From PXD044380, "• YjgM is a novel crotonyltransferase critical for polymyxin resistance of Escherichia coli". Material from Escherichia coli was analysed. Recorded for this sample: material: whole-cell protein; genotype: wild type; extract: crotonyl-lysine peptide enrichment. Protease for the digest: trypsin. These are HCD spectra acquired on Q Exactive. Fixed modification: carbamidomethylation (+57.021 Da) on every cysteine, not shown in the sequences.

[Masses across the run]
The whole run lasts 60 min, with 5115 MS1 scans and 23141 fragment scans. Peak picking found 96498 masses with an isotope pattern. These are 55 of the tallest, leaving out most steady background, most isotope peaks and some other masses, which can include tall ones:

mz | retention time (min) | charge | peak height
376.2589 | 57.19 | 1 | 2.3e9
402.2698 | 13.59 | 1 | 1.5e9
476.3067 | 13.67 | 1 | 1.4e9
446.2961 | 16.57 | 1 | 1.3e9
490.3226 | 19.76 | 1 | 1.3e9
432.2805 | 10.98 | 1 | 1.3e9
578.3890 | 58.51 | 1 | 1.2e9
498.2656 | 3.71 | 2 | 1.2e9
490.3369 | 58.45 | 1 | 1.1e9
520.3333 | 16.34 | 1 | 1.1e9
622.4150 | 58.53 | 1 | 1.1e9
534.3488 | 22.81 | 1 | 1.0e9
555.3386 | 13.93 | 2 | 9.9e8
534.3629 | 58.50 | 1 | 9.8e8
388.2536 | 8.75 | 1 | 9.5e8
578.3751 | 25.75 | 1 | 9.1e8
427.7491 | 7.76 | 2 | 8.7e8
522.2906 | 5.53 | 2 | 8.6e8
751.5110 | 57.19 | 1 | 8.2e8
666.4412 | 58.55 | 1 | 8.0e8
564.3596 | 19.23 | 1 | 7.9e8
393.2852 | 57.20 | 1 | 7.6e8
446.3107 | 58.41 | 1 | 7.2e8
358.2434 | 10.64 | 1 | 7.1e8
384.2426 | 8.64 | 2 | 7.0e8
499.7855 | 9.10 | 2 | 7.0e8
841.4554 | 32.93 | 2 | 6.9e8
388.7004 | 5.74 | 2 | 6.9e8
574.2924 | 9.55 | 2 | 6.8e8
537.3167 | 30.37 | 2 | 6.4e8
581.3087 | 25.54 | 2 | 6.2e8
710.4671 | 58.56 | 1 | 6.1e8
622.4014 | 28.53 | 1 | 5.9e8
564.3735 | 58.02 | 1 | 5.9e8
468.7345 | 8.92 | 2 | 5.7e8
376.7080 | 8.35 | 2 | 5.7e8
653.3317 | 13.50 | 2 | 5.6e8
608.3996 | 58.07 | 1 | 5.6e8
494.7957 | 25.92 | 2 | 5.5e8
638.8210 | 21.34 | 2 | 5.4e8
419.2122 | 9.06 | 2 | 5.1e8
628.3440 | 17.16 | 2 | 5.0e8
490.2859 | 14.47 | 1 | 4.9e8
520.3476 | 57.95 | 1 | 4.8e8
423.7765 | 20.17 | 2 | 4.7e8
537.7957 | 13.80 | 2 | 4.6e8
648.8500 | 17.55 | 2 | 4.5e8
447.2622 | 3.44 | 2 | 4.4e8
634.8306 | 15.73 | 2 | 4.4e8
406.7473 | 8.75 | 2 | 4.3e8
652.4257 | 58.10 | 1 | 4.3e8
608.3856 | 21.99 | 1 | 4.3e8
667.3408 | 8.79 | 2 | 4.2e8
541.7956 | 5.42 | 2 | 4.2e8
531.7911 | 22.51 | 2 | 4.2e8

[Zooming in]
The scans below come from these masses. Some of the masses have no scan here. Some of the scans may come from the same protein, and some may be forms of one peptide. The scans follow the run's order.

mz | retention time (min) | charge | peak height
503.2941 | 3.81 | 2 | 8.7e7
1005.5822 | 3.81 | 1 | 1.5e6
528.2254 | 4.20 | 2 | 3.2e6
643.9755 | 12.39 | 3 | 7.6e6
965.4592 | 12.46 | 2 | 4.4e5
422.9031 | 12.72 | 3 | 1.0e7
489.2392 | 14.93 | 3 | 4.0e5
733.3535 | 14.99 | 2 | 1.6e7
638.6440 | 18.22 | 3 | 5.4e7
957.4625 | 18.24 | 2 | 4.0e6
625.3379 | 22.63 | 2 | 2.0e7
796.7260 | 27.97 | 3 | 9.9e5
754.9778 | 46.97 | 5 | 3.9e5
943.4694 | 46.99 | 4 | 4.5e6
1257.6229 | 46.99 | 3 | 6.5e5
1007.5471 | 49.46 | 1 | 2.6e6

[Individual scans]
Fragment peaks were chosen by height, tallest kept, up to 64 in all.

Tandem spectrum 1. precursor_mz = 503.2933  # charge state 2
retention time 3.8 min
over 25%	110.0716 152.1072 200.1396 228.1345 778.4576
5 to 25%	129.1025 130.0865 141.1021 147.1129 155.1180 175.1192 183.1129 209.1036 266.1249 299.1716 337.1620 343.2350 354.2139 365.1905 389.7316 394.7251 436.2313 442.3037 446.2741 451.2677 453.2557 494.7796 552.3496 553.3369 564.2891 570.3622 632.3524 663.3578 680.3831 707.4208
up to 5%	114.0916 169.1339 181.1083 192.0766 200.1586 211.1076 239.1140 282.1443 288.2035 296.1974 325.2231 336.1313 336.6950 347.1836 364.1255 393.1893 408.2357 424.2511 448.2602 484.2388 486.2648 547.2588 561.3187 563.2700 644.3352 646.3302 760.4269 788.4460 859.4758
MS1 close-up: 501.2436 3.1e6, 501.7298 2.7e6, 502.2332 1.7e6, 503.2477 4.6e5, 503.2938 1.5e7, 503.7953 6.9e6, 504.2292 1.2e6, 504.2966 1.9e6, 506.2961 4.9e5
Fragment assignments: y1 +K = 147.1129 | y2 +K(+68.03) = 343.2350 | y3 +V = 442.3037 | y4 +Q = 570.3622 | y5 +H = 707.4208 | y5^2 = 354.2139 | y6 +A = 778.4576 | y6^2 = 389.7316 | y7^2 +I = 446.2741 | b2 +NI = 228.1345 | b3 +A = 299.1716 | b4 +H = 436.2313 | b5 +Q = 564.2891 | b6 +V = 663.3578 | b7 +K(+68.03) = 859.4758 | y1-H2O = 129.1025 | y1-NH3 = 130.0865 | y2-H2O = 325.2231 | y4-H2O = 552.3496 | y4-NH3 = 553.3369 | b2-NH3 = 211.1076 | b3-NH3 = 282.1443 | b5-NH3 = 547.2588 | b6-NH3 = 646.3302 | a2 = 200.1396 | a4 = 408.2357 | parent-NH3^2 = 494.7796 | AH-CO internal = 181.1083 | AH internal = 209.1036 | HQ internal = 266.1249 | VK(+68.03) internal = 296.1974 | AHQ internal = 337.1620 | HQV internal = 365.1905 | HQVK(+68.03) internal = 561.3187 | immonium H = 110.0716
Candidate sequences:
1. NIAHQVK(+68.03)K - 90%
From: Pyruvate dehydrogenase E1 component (aceE, P0AFG9)

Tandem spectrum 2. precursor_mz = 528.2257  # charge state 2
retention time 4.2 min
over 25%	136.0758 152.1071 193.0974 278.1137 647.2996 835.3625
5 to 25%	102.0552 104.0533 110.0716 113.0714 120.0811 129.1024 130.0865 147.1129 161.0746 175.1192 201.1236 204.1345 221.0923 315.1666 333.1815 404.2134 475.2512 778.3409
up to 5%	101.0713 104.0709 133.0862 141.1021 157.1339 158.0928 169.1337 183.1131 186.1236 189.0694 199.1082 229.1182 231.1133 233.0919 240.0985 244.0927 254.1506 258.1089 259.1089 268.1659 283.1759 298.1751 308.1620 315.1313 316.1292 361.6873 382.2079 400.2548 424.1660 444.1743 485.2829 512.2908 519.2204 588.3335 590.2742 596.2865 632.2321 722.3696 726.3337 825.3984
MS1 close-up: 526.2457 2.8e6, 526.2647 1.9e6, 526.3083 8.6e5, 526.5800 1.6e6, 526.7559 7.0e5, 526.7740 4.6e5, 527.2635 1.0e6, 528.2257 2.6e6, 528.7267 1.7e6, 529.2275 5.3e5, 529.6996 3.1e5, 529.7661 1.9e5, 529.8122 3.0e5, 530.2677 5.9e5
Fragment assignments: y1 +K = 147.1129 | y2 +G = 204.1345 | y4 +AE = 404.2134 | y5 +A = 475.2512 | y6 +D = 590.2742 | y7 +G = 647.2996 | y8 +M = 778.3409 | y9 +G = 835.3625 | b2 +GY = 221.0923 | b3 +G = 278.1137 | y1-H2O = 129.1024 | y1-NH3 = 130.0865 | y2-H2O = 186.1236 | y3-H2O = 315.1666 | a2 = 193.0974 | parent-H2O^2 = 519.2204 | GM-CO internal = 161.0746 | GM internal = 189.0694 | GDA internal = 244.0927 | DAA internal = 258.1089 | GDAA internal = 315.1313 | immonium E = 102.0552 | immonium M = 104.0533 | immonium Y = 136.0758
Candidate sequences:
1. GYGMGDAAEGK - 99%
From: Pyruvate dehydrogenase E1 component (aceE, P0AFG9)

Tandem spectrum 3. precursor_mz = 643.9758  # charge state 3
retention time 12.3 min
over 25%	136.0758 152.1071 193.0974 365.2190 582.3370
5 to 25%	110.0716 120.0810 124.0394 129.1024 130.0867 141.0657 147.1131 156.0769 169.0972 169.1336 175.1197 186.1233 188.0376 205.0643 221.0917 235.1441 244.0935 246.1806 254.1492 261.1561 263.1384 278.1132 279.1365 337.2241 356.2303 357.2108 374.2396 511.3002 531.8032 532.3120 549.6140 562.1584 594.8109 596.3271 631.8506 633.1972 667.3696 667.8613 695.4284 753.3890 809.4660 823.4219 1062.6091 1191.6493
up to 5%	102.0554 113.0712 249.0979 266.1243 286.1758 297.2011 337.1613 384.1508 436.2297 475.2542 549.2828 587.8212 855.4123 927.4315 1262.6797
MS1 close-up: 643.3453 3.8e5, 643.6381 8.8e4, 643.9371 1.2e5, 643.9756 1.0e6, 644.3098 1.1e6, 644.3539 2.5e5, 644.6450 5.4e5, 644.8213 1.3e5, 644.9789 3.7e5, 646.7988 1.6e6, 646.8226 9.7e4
Relative to scan 2, the neutral mass is about 874.47 Da heavier. The peaks in common include scan 2's b2, b3 and y1.
Fragment assignments: y1 +K = 147.1131 | y2 +V = 246.1806 | y3 +Q = 374.2396 | y4 +H = 511.3002 | y5 +A = 582.3370 | y6 +I = 695.4284 | y7 +N = 809.4660 | y9 +GK(+68.03) = 1062.6091 | y9^2 = 531.8032 | y10 +E = 1191.6493 | y10^2 = 596.3271 | y11 +A = 1262.6797 | y11^2 = 631.8506 | y12^2 +A = 667.3696 | y14^2 +GD = 753.3890 | y16^2 +GM(+15.99) = 855.4123 | b2 +GY = 221.0917 | b3 +G = 278.1132 | y1-H2O = 129.1024 | y1-NH3 = 130.0867 | y3-H2O = 356.2303 | y3-NH3 = 357.2108 | y10-NH3^2 = 587.8212 | y16-CH4SO^2 = 823.4219 | a2 = 193.0974 | GM(+15.99) internal = 205.0643 | GDA internal = 244.0935 | GK(+68.03) internal = 254.1492 | HQ internal = 266.1243 | AHQ internal = 337.1613 | NIAH internal = 436.2297 | immonium E = 102.0554 | immonium H = 110.0716 | immonium Y = 136.0758
Candidate sequences:
1. GYGM(+15.99)GDAAEGK(+68.03)NIAHQVK - 99%
From: Pyruvate dehydrogenase E1 component (aceE, P0AFG9)

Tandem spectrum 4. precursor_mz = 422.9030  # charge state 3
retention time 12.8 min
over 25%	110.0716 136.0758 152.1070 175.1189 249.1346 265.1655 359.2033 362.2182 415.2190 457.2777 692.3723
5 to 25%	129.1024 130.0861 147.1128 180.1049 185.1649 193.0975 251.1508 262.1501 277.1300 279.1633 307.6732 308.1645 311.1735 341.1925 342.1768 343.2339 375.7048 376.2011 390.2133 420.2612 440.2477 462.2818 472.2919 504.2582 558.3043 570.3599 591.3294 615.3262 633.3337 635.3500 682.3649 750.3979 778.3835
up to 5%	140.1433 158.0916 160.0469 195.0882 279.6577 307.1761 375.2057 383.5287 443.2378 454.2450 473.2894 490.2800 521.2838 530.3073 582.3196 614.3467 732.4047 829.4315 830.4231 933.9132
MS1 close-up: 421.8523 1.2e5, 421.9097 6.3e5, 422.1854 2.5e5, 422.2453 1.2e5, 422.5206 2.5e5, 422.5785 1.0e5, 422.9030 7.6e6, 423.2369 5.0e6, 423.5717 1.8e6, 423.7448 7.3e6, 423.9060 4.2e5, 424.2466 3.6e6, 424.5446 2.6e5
Fragment assignments: y1 +R = 175.1189 | y2 +S = 262.1501 | y3 +P = 359.2033 | y3^2 = 180.1049 | y4 +L = 472.2919 | y5 +Y = 635.3500 | y6 +G = 692.3723 | y7 +H = 829.4315 | y7^2 = 415.2190 | y1-NH3 = 158.0916 | y3-H2O = 341.1925 | y3-NH3 = 342.1768 | b2-H2O = 307.1761 | b3-H2O = 420.2612 | b4-NH3 = 558.3043 | b4-H2O^2 = 279.1633 | b4-NH3^2 = 279.6577 | b5-NH3 = 615.3262 | b5-H2O^2 = 307.6732 | b6-NH3 = 778.3835 | HG internal = 195.0882 | LH internal = 251.1508 | immonium H = 110.0716 | immonium Y = 136.0758
Candidate sequences:
1. QK(+68.03)LHGYLPSR - 99%
From: Pyruvate dehydrogenase E1 component (aceE, P0AFG9)

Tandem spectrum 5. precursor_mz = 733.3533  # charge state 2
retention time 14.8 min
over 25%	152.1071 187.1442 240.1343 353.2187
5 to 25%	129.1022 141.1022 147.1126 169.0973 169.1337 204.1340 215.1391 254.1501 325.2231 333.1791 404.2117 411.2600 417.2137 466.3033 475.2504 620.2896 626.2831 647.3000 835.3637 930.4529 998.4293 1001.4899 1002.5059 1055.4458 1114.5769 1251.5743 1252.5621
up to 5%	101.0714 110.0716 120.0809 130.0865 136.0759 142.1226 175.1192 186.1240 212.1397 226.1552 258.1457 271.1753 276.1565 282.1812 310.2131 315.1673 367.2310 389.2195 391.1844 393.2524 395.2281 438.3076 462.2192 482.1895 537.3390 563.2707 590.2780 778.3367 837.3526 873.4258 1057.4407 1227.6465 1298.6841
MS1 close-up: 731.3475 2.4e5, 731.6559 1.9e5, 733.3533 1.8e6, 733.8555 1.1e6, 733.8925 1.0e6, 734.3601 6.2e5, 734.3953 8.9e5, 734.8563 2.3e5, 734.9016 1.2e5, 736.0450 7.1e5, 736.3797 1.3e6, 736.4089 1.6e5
Against scan 2, the neutral mass is about 410.26 Da heavier. Shared peaks include scan 2's y1, y2, y4, y5, y6, y7, y8 and y9.
Fragment assignments: y1 +K = 147.1126 | y2 +G = 204.1340 | y3 +E = 333.1791 | y4 +A = 404.2117 | y5 +A = 475.2504 | y6 +D = 590.2780 | y7 +G = 647.3000 | y8 +M = 778.3367 | y9 +G = 835.3637 | y10 +Y = 998.4293 | y11 +G = 1055.4458 | y12 +K(+68.03) = 1251.5743 | y12^2 = 626.2831 | b2 +TI = 215.1391 | b3 +K(+68.03) = 411.2600 | y1-H2O = 129.1022 | y1-NH3 = 130.0865 | y2-H2O = 186.1240 | y3-H2O = 315.1673 | b3-H2O = 393.2524 | a2 = 187.1442 | IK(+68.03)G internal = 367.2310 | K(+68.03)GY internal = 417.2137 | immonium Y = 136.0759
Candidate sequences:
1. TIK(+68.03)GYGMGDAAEGK - 90%
From: Pyruvate dehydrogenase E1 component (aceE, P0AFG9)

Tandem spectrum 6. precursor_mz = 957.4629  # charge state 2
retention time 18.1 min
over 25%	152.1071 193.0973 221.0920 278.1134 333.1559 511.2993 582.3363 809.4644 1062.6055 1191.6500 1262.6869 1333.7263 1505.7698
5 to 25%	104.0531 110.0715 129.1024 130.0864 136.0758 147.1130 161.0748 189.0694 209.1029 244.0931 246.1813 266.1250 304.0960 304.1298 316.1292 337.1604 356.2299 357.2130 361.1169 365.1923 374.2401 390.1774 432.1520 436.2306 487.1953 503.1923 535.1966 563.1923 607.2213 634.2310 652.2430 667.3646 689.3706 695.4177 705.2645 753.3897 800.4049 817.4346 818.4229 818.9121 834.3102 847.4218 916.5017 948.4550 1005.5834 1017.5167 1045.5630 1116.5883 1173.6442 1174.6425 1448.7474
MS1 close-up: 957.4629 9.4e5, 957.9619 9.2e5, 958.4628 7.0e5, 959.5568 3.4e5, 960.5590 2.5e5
Against scan 3, the neutral mass is about 15.99 Da lighter. Recurring here: scan 3's y5, y6, y7, y9, y10, y11, y12^2 and y14^2. Moved by the same mass, divided by the ion's charge: that scan's y16^2 to 847.4218.
Fragment assignments: y1 +K = 147.1130 | y2 +V = 246.1813 | y3 +Q = 374.2401 | y4 +H = 511.2993 | y5 +A = 582.3363 | y6 +I = 695.4177 | y7 +N = 809.4644 | y8 +K(+68.03) = 1005.5834 | y9 +G = 1062.6055 | y10 +E = 1191.6500 | y11 +A = 1262.6869 | y12 +A = 1333.7263 | y12^2 = 667.3646 | y13 +D = 1448.7474 | y14 +G = 1505.7698 | y14^2 = 753.3897 | y15^2 +M = 818.9121 | y16^2 +G = 847.4218 | b2 +GY = 221.0920 | b3 +G = 278.1134 | b7 = 652.2430 | y1-H2O = 129.1024 | y1-NH3 = 130.0864 | y3-H2O = 356.2299 | y3-NH3 = 357.2130 | y10-H2O = 1173.6442 | b6-H2O = 563.1923 | b7-H2O = 634.2310 | b8-H2O = 705.2645 | b9-H2O = 834.3102 | a2 = 193.0973 | parent-H2O^2 = 948.4550 | GM-CO internal = 161.0748 | GM internal = 189.0694 | AH internal = 209.1029 | GDA internal = 244.0931 | HQ internal = 266.1250 | MGD internal = 304.0960 | AHQ internal = 337.1604 | GMGD internal = 361.1169 | HQV internal = 365.1923 | NIAH internal = 436.2306 | immonium M = 104.0531 | immonium H = 110.0715 | immonium Y = 136.0758 | y10-H2O iso1 = 1174.6425
Candidate sequences:
1. GYGMGDAAEGK(+68.03)NIAHQVK - 99%
From: Pyruvate dehydrogenase E1 component (aceE, P0AFG9)

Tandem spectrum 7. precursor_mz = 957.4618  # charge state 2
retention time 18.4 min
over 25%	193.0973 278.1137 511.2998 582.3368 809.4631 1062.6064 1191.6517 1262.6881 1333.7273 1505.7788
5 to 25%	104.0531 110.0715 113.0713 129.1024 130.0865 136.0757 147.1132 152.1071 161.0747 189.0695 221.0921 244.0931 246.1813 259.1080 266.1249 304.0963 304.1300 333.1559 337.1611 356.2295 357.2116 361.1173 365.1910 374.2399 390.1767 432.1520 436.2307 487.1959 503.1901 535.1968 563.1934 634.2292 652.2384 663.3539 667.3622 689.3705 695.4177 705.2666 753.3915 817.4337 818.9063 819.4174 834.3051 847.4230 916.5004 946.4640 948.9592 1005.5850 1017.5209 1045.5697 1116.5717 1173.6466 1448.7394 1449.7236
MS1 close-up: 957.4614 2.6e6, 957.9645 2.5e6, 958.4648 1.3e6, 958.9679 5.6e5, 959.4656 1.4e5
The same precursor as scan 6 and at about the same time. Recurring here: that scan's y11, y12, y12^2, y13, y14, y14^2, y15^2 and y16^2.
Fragment assignments: y1 +K = 147.1132 | y2 +V = 246.1813 | y3 +Q = 374.2399 | y4 +H = 511.2998 | y5 +A = 582.3368 | y6 +I = 695.4177 | y7 +N = 809.4631 | y8 +K(+68.03) = 1005.5850 | y9 +G = 1062.6064 | y10 +E = 1191.6517 | y11 +A = 1262.6881 | y12 +A = 1333.7273 | y12^2 = 667.3622 | y13 +D = 1448.7394 | y14 +G = 1505.7788 | y14^2 = 753.3915 | y15^2 +M = 818.9063 | y16^2 +G = 847.4230 | b2 +GY = 221.0921 | b3 +G = 278.1137 | b7 = 652.2384 | y1-H2O = 129.1024 | y1-NH3 = 130.0865 | y3-H2O = 356.2295 | y3-NH3 = 357.2116 | y9-NH3 = 1045.5697 | y10-H2O = 1173.6466 | b6-H2O = 563.1934 | b7-H2O = 634.2292 | b8-H2O = 705.2666 | b9-H2O = 834.3051 | a2 = 193.0973 | parent-NH3^2 = 948.9592 | GM-CO internal = 161.0747 | GM internal = 189.0695 | GDA internal = 244.0931 | HQ internal = 266.1249 | MGD internal = 304.0963 | AHQ internal = 337.1611 | GMGD internal = 361.1173 | HQV internal = 365.1910 | NIAH internal = 436.2307 | immonium M = 104.0531 | immonium H = 110.0715 | immonium Y = 136.0757
Candidate sequences:
1. GYGMGDAAEGK(+68.03)NIAHQVK - 99%
From: Pyruvate dehydrogenase E1 component (aceE, P0AFG9)

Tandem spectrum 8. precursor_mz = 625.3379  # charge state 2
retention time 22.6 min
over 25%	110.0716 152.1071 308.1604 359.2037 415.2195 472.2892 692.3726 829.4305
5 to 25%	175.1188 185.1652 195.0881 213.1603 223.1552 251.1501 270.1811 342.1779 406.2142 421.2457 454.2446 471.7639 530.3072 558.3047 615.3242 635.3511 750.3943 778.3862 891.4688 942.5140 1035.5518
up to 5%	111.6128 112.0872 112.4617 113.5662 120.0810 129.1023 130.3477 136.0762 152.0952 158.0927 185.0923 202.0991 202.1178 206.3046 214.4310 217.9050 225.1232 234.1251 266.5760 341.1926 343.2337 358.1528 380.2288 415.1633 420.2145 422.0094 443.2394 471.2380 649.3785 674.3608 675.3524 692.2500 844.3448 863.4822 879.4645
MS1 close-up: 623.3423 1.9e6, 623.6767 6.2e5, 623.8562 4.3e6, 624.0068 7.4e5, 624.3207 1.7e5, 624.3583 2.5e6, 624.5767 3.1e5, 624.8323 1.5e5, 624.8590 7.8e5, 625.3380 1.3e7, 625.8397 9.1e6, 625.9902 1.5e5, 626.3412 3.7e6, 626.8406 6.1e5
Against scan 4, this peptide measures about 17.03 Da lighter. Recurring here: scan 4's y1, y3, y4, y5, y6, y7 and y7^2.
Fragment assignments: y1 +R = 175.1188 | y3 +PS = 359.2037 | y4 +L = 472.2892 | y5 +Y = 635.3511 | y6 +G = 692.3726 | y7 +H = 829.4305 | y7^2 = 415.2195 | y8 +L = 942.5140 | y8^2 = 471.7639 | b2 +(-17.03)-QK(+68.03) = 308.1604 | b3 +L = 421.2457 | b4 +H = 558.3047 | b5 +G = 615.3242 | b6 +Y = 778.3862 | b7 +L = 891.4688 | y1-NH3 = 158.0927 | y3-H2O = 341.1926 | y3-NH3 = 342.1779 | y6-H2O = 674.3608 | y6-NH3 = 675.3524 | y7-H2O^2 = 406.2142 | a4 = 530.3072 | a6 = 750.3943 | a7 = 863.4822 | PS internal = 185.0923 | HG internal = 195.0881 | LH-CO internal = 223.1552 | LH internal = 251.1501 | HGY internal = 358.1528 | LHGY internal = 471.2380 | immonium H = 110.0716 | immonium R-NH3 = 112.0872 | immonium Y = 136.0762
Candidate sequences:
1. (-17.03)-QK(+68.03)LHGYLPSR - 99%
From: Pyruvate dehydrogenase E1 component (aceE, P0AFG9)

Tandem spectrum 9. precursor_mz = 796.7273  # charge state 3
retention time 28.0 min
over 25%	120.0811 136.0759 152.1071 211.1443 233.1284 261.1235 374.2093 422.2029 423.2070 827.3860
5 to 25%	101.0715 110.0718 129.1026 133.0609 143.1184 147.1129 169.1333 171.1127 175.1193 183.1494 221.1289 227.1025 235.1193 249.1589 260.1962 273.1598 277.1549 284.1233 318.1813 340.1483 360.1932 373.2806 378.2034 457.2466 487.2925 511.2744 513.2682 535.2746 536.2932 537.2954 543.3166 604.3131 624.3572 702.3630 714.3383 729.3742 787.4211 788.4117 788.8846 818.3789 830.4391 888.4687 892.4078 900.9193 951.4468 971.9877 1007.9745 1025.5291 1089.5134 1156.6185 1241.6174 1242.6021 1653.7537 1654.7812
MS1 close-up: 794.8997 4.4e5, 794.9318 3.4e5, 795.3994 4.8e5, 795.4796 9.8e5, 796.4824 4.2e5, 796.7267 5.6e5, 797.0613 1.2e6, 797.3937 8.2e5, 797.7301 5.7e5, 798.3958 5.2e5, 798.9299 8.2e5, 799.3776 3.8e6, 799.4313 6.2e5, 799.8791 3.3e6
Fragment assignments: y1 +R = 175.1193 | y4 +HAQ = 511.2744 | y5 +L = 624.3572 | y6 +Y = 787.4211 | y7 +T = 888.4687 | y8 +H = 1025.5291 | y8^2 = 513.2682 | y12^2 = 714.3383 | y14 +PE = 1653.7537 | y14^2 = 827.3860 | y15^2 +F = 900.9193 | y16^2 +T = 951.4468 | y18^2 +YI = 1089.5134 | b2 +LP = 211.1443 | b3 +Y = 374.2093 | b4 +I = 487.2925 | b17^2 = 1007.9745 | y14-H2O^2 = 818.3789 | y15-NH3^2 = 892.4078 | a2 = 183.1494 | PE internal = 227.1025 | PY-CO internal = 233.1284 | YI-CO internal = 249.1589 | PY internal = 261.1235 | YI internal = 277.1549 | PEG internal = 284.1233 | YIT-H2O internal = 360.1932 | YIT internal = 378.2034 | immonium Q = 101.0715 | immonium H = 110.0718 | immonium F = 120.0811 | immonium Y = 136.0759
Candidate sequences:
1. LPYITFPEGSEEHTYLHAQR - 99%
From: Pyruvate dehydrogenase E1 component (aceE, P0AFG9)

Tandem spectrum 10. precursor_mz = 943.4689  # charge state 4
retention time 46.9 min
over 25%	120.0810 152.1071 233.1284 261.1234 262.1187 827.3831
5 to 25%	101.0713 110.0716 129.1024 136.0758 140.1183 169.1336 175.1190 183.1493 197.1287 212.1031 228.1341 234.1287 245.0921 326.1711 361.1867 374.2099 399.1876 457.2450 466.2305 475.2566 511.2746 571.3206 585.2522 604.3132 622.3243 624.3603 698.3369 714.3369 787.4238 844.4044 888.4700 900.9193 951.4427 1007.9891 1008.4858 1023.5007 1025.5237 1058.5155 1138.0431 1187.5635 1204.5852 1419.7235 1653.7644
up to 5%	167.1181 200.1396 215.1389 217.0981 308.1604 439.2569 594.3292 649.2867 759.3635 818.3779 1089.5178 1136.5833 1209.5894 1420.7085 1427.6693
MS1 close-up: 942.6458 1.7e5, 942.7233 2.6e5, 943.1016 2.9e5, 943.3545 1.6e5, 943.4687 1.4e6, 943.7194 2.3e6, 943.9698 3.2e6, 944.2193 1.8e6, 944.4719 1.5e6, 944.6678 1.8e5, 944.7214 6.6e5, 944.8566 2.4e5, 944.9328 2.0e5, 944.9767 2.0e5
Relative to scan 9, this peptide measures about 1382.69 Da heavier. Shared peaks include that scan's y7, y8, y12^2, y14, y14^2, y15^2, y16^2 and y18^2.
Fragment assignments: y1 +R = 175.1190 | y4 +HAQ = 511.2746 | y5 +L = 624.3603 | y6 +Y = 787.4238 | y7 +T = 888.4700 | y8 +H = 1025.5237 | y12 = 1427.6693 | y12^2 = 714.3369 | y14 +PE = 1653.7644 | y14^2 = 827.3831 | y15^2 +F = 900.9193 | y16^2 +T = 951.4427 | y17^2 +I = 1007.9891 | y18^2 +Y = 1089.5178 | y19^2 +P = 1138.0431 | b2 +FN = 262.1187 | b3 +V = 361.1867 | b7 = 759.3635 | b10 +ADI = 1058.5155 | b11 +E = 1187.5635 | y14-H2O^2 = 818.3779 | b2-NH3 = 245.0921 | VP-CO internal = 169.1336 | VP internal = 197.1287 | IT internal = 215.1389 | PY-CO internal = 233.1284 | PY internal = 261.1234 | EK(+68.03)-H2O internal = 308.1604 | EK(+68.03) internal = 326.1711 | LPY internal = 374.2099 | PVSD internal = 399.1876 | IEK(+68.03) internal = 439.2569 | PYIT internal = 475.2566 | PVSDAD internal = 585.2522 | PYITF internal = 622.3243 | immonium Q = 101.0713 | immonium H = 110.0716 | immonium F = 120.0810 | immonium Y = 136.0758 | y17^2 iso1 = 1008.4858
Candidate sequences:
1. FNVPVSDADIEK(+68.03)LPYITFPEGSEEHTYLHAQR - 99%
From: Pyruvate dehydrogenase E1 component (aceE, P0AFG9)

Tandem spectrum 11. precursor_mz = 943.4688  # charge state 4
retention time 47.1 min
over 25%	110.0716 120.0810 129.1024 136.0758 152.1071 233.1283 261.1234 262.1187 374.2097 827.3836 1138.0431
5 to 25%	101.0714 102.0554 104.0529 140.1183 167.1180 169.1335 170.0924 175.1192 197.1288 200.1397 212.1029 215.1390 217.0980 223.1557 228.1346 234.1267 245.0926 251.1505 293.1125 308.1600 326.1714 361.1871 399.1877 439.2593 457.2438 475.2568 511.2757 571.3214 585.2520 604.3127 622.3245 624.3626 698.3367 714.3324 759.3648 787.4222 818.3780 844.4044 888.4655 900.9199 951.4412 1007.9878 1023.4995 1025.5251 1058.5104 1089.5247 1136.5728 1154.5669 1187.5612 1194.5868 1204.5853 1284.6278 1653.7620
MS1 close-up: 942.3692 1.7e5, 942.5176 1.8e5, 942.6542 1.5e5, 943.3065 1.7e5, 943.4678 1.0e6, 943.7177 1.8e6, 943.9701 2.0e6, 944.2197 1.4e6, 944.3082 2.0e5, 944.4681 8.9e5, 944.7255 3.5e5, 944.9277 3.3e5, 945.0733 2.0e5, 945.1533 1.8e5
Same precursor as scan 10 and at about the same time. The peaks in common include that scan's y12^2, y14, y14^2, y15^2, y16^2, y17^2, y18^2 and y19^2.
Fragment assignments: y1 +R = 175.1192 | y3 +AQ = 374.2097 | y4 +H = 511.2757 | y5 +L = 624.3626 | y6 +Y = 787.4222 | y7 +T = 888.4655 | y8 +H = 1025.5251 | y9 +E = 1154.5669 | y12^2 +GSE = 714.3324 | y14 +PE = 1653.7620 | y14^2 = 827.3836 | y15^2 +F = 900.9199 | y16^2 +T = 951.4412 | y17^2 +I = 1007.9878 | y18^2 +Y = 1089.5247 | y19^2 +P = 1138.0431 | y20^2 +L = 1194.5868 | b2 +FN = 262.1187 | b3 +V = 361.1871 | b7 = 759.3648 | b10 +ADI = 1058.5104 | b11 +E = 1187.5612 | y9-H2O = 1136.5728 | y14-H2O^2 = 818.3780 | b2-NH3 = 245.0926 | a2 = 234.1267 | VP-CO internal = 169.1335 | VP internal = 197.1288 | IT internal = 215.1390 | LH-CO internal = 223.1557 | PY-CO internal = 233.1283 | LH internal = 251.1505 | PY internal = 261.1234 | EK(+68.03)-H2O internal = 308.1600 | EK(+68.03) internal = 326.1714 | PVSD internal = 399.1877 | PYIT internal = 475.2568 | PVSDAD internal = 585.2520 | PYITF internal = 622.3245 | immonium Q = 101.0714 | immonium E = 102.0554 | immonium H = 110.0716 | immonium F = 120.0810 | immonium Y = 136.0758
Candidate sequences:
1. FNVPVSDADIEK(+68.03)LPYITFPEGSEEHTYLHAQR - 99%
From: Pyruvate dehydrogenase E1 component (aceE, P0AFG9)

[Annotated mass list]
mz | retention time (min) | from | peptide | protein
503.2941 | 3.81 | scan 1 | NIAHQVK(+68.03)K | aceE
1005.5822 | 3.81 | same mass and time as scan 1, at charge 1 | NIAHQVK(+68.03)K | aceE
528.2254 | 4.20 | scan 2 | GYGMGDAAEGK | aceE
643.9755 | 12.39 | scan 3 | GYGM(+15.99)GDAAEGK(+68.03)NIAHQVK | aceE
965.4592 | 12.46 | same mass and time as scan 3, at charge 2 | GYGM(+15.99)GDAAEGK(+68.03)NIAHQVK | aceE
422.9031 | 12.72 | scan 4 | QK(+68.03)LHGYLPSR | aceE
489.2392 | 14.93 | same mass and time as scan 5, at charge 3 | TIK(+68.03)GYGMGDAAEGK | aceE
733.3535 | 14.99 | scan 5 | TIK(+68.03)GYGMGDAAEGK | aceE
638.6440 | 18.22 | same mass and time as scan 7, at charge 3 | GYGMGDAAEGK(+68.03)NIAHQVK | aceE
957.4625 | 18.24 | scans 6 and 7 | GYGMGDAAEGK(+68.03)NIAHQVK | aceE
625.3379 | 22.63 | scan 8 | (-17.03)-QK(+68.03)LHGYLPSR | aceE
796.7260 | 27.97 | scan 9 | LPYITFPEGSEEHTYLHAQR | aceE
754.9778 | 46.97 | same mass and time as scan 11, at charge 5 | FNVPVSDADIEK(+68.03)LPYITFPEGSEEHTYLHAQR | aceE
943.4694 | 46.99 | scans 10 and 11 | FNVPVSDADIEK(+68.03)LPYITFPEGSEEHTYLHAQR | aceE
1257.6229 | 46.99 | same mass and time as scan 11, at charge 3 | FNVPVSDADIEK(+68.03)LPYITFPEGSEEHTYLHAQR | aceE
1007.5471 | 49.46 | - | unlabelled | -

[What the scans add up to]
- Scans 1, 2, 3, 4, 5, 6, 7, 8, 9, 10 and 11: 7 peptides of Pyruvate dehydrogenase E1 component (aceE, P0AFG9). These scans cover residues 391-412 and 425-466 of its 887 residues.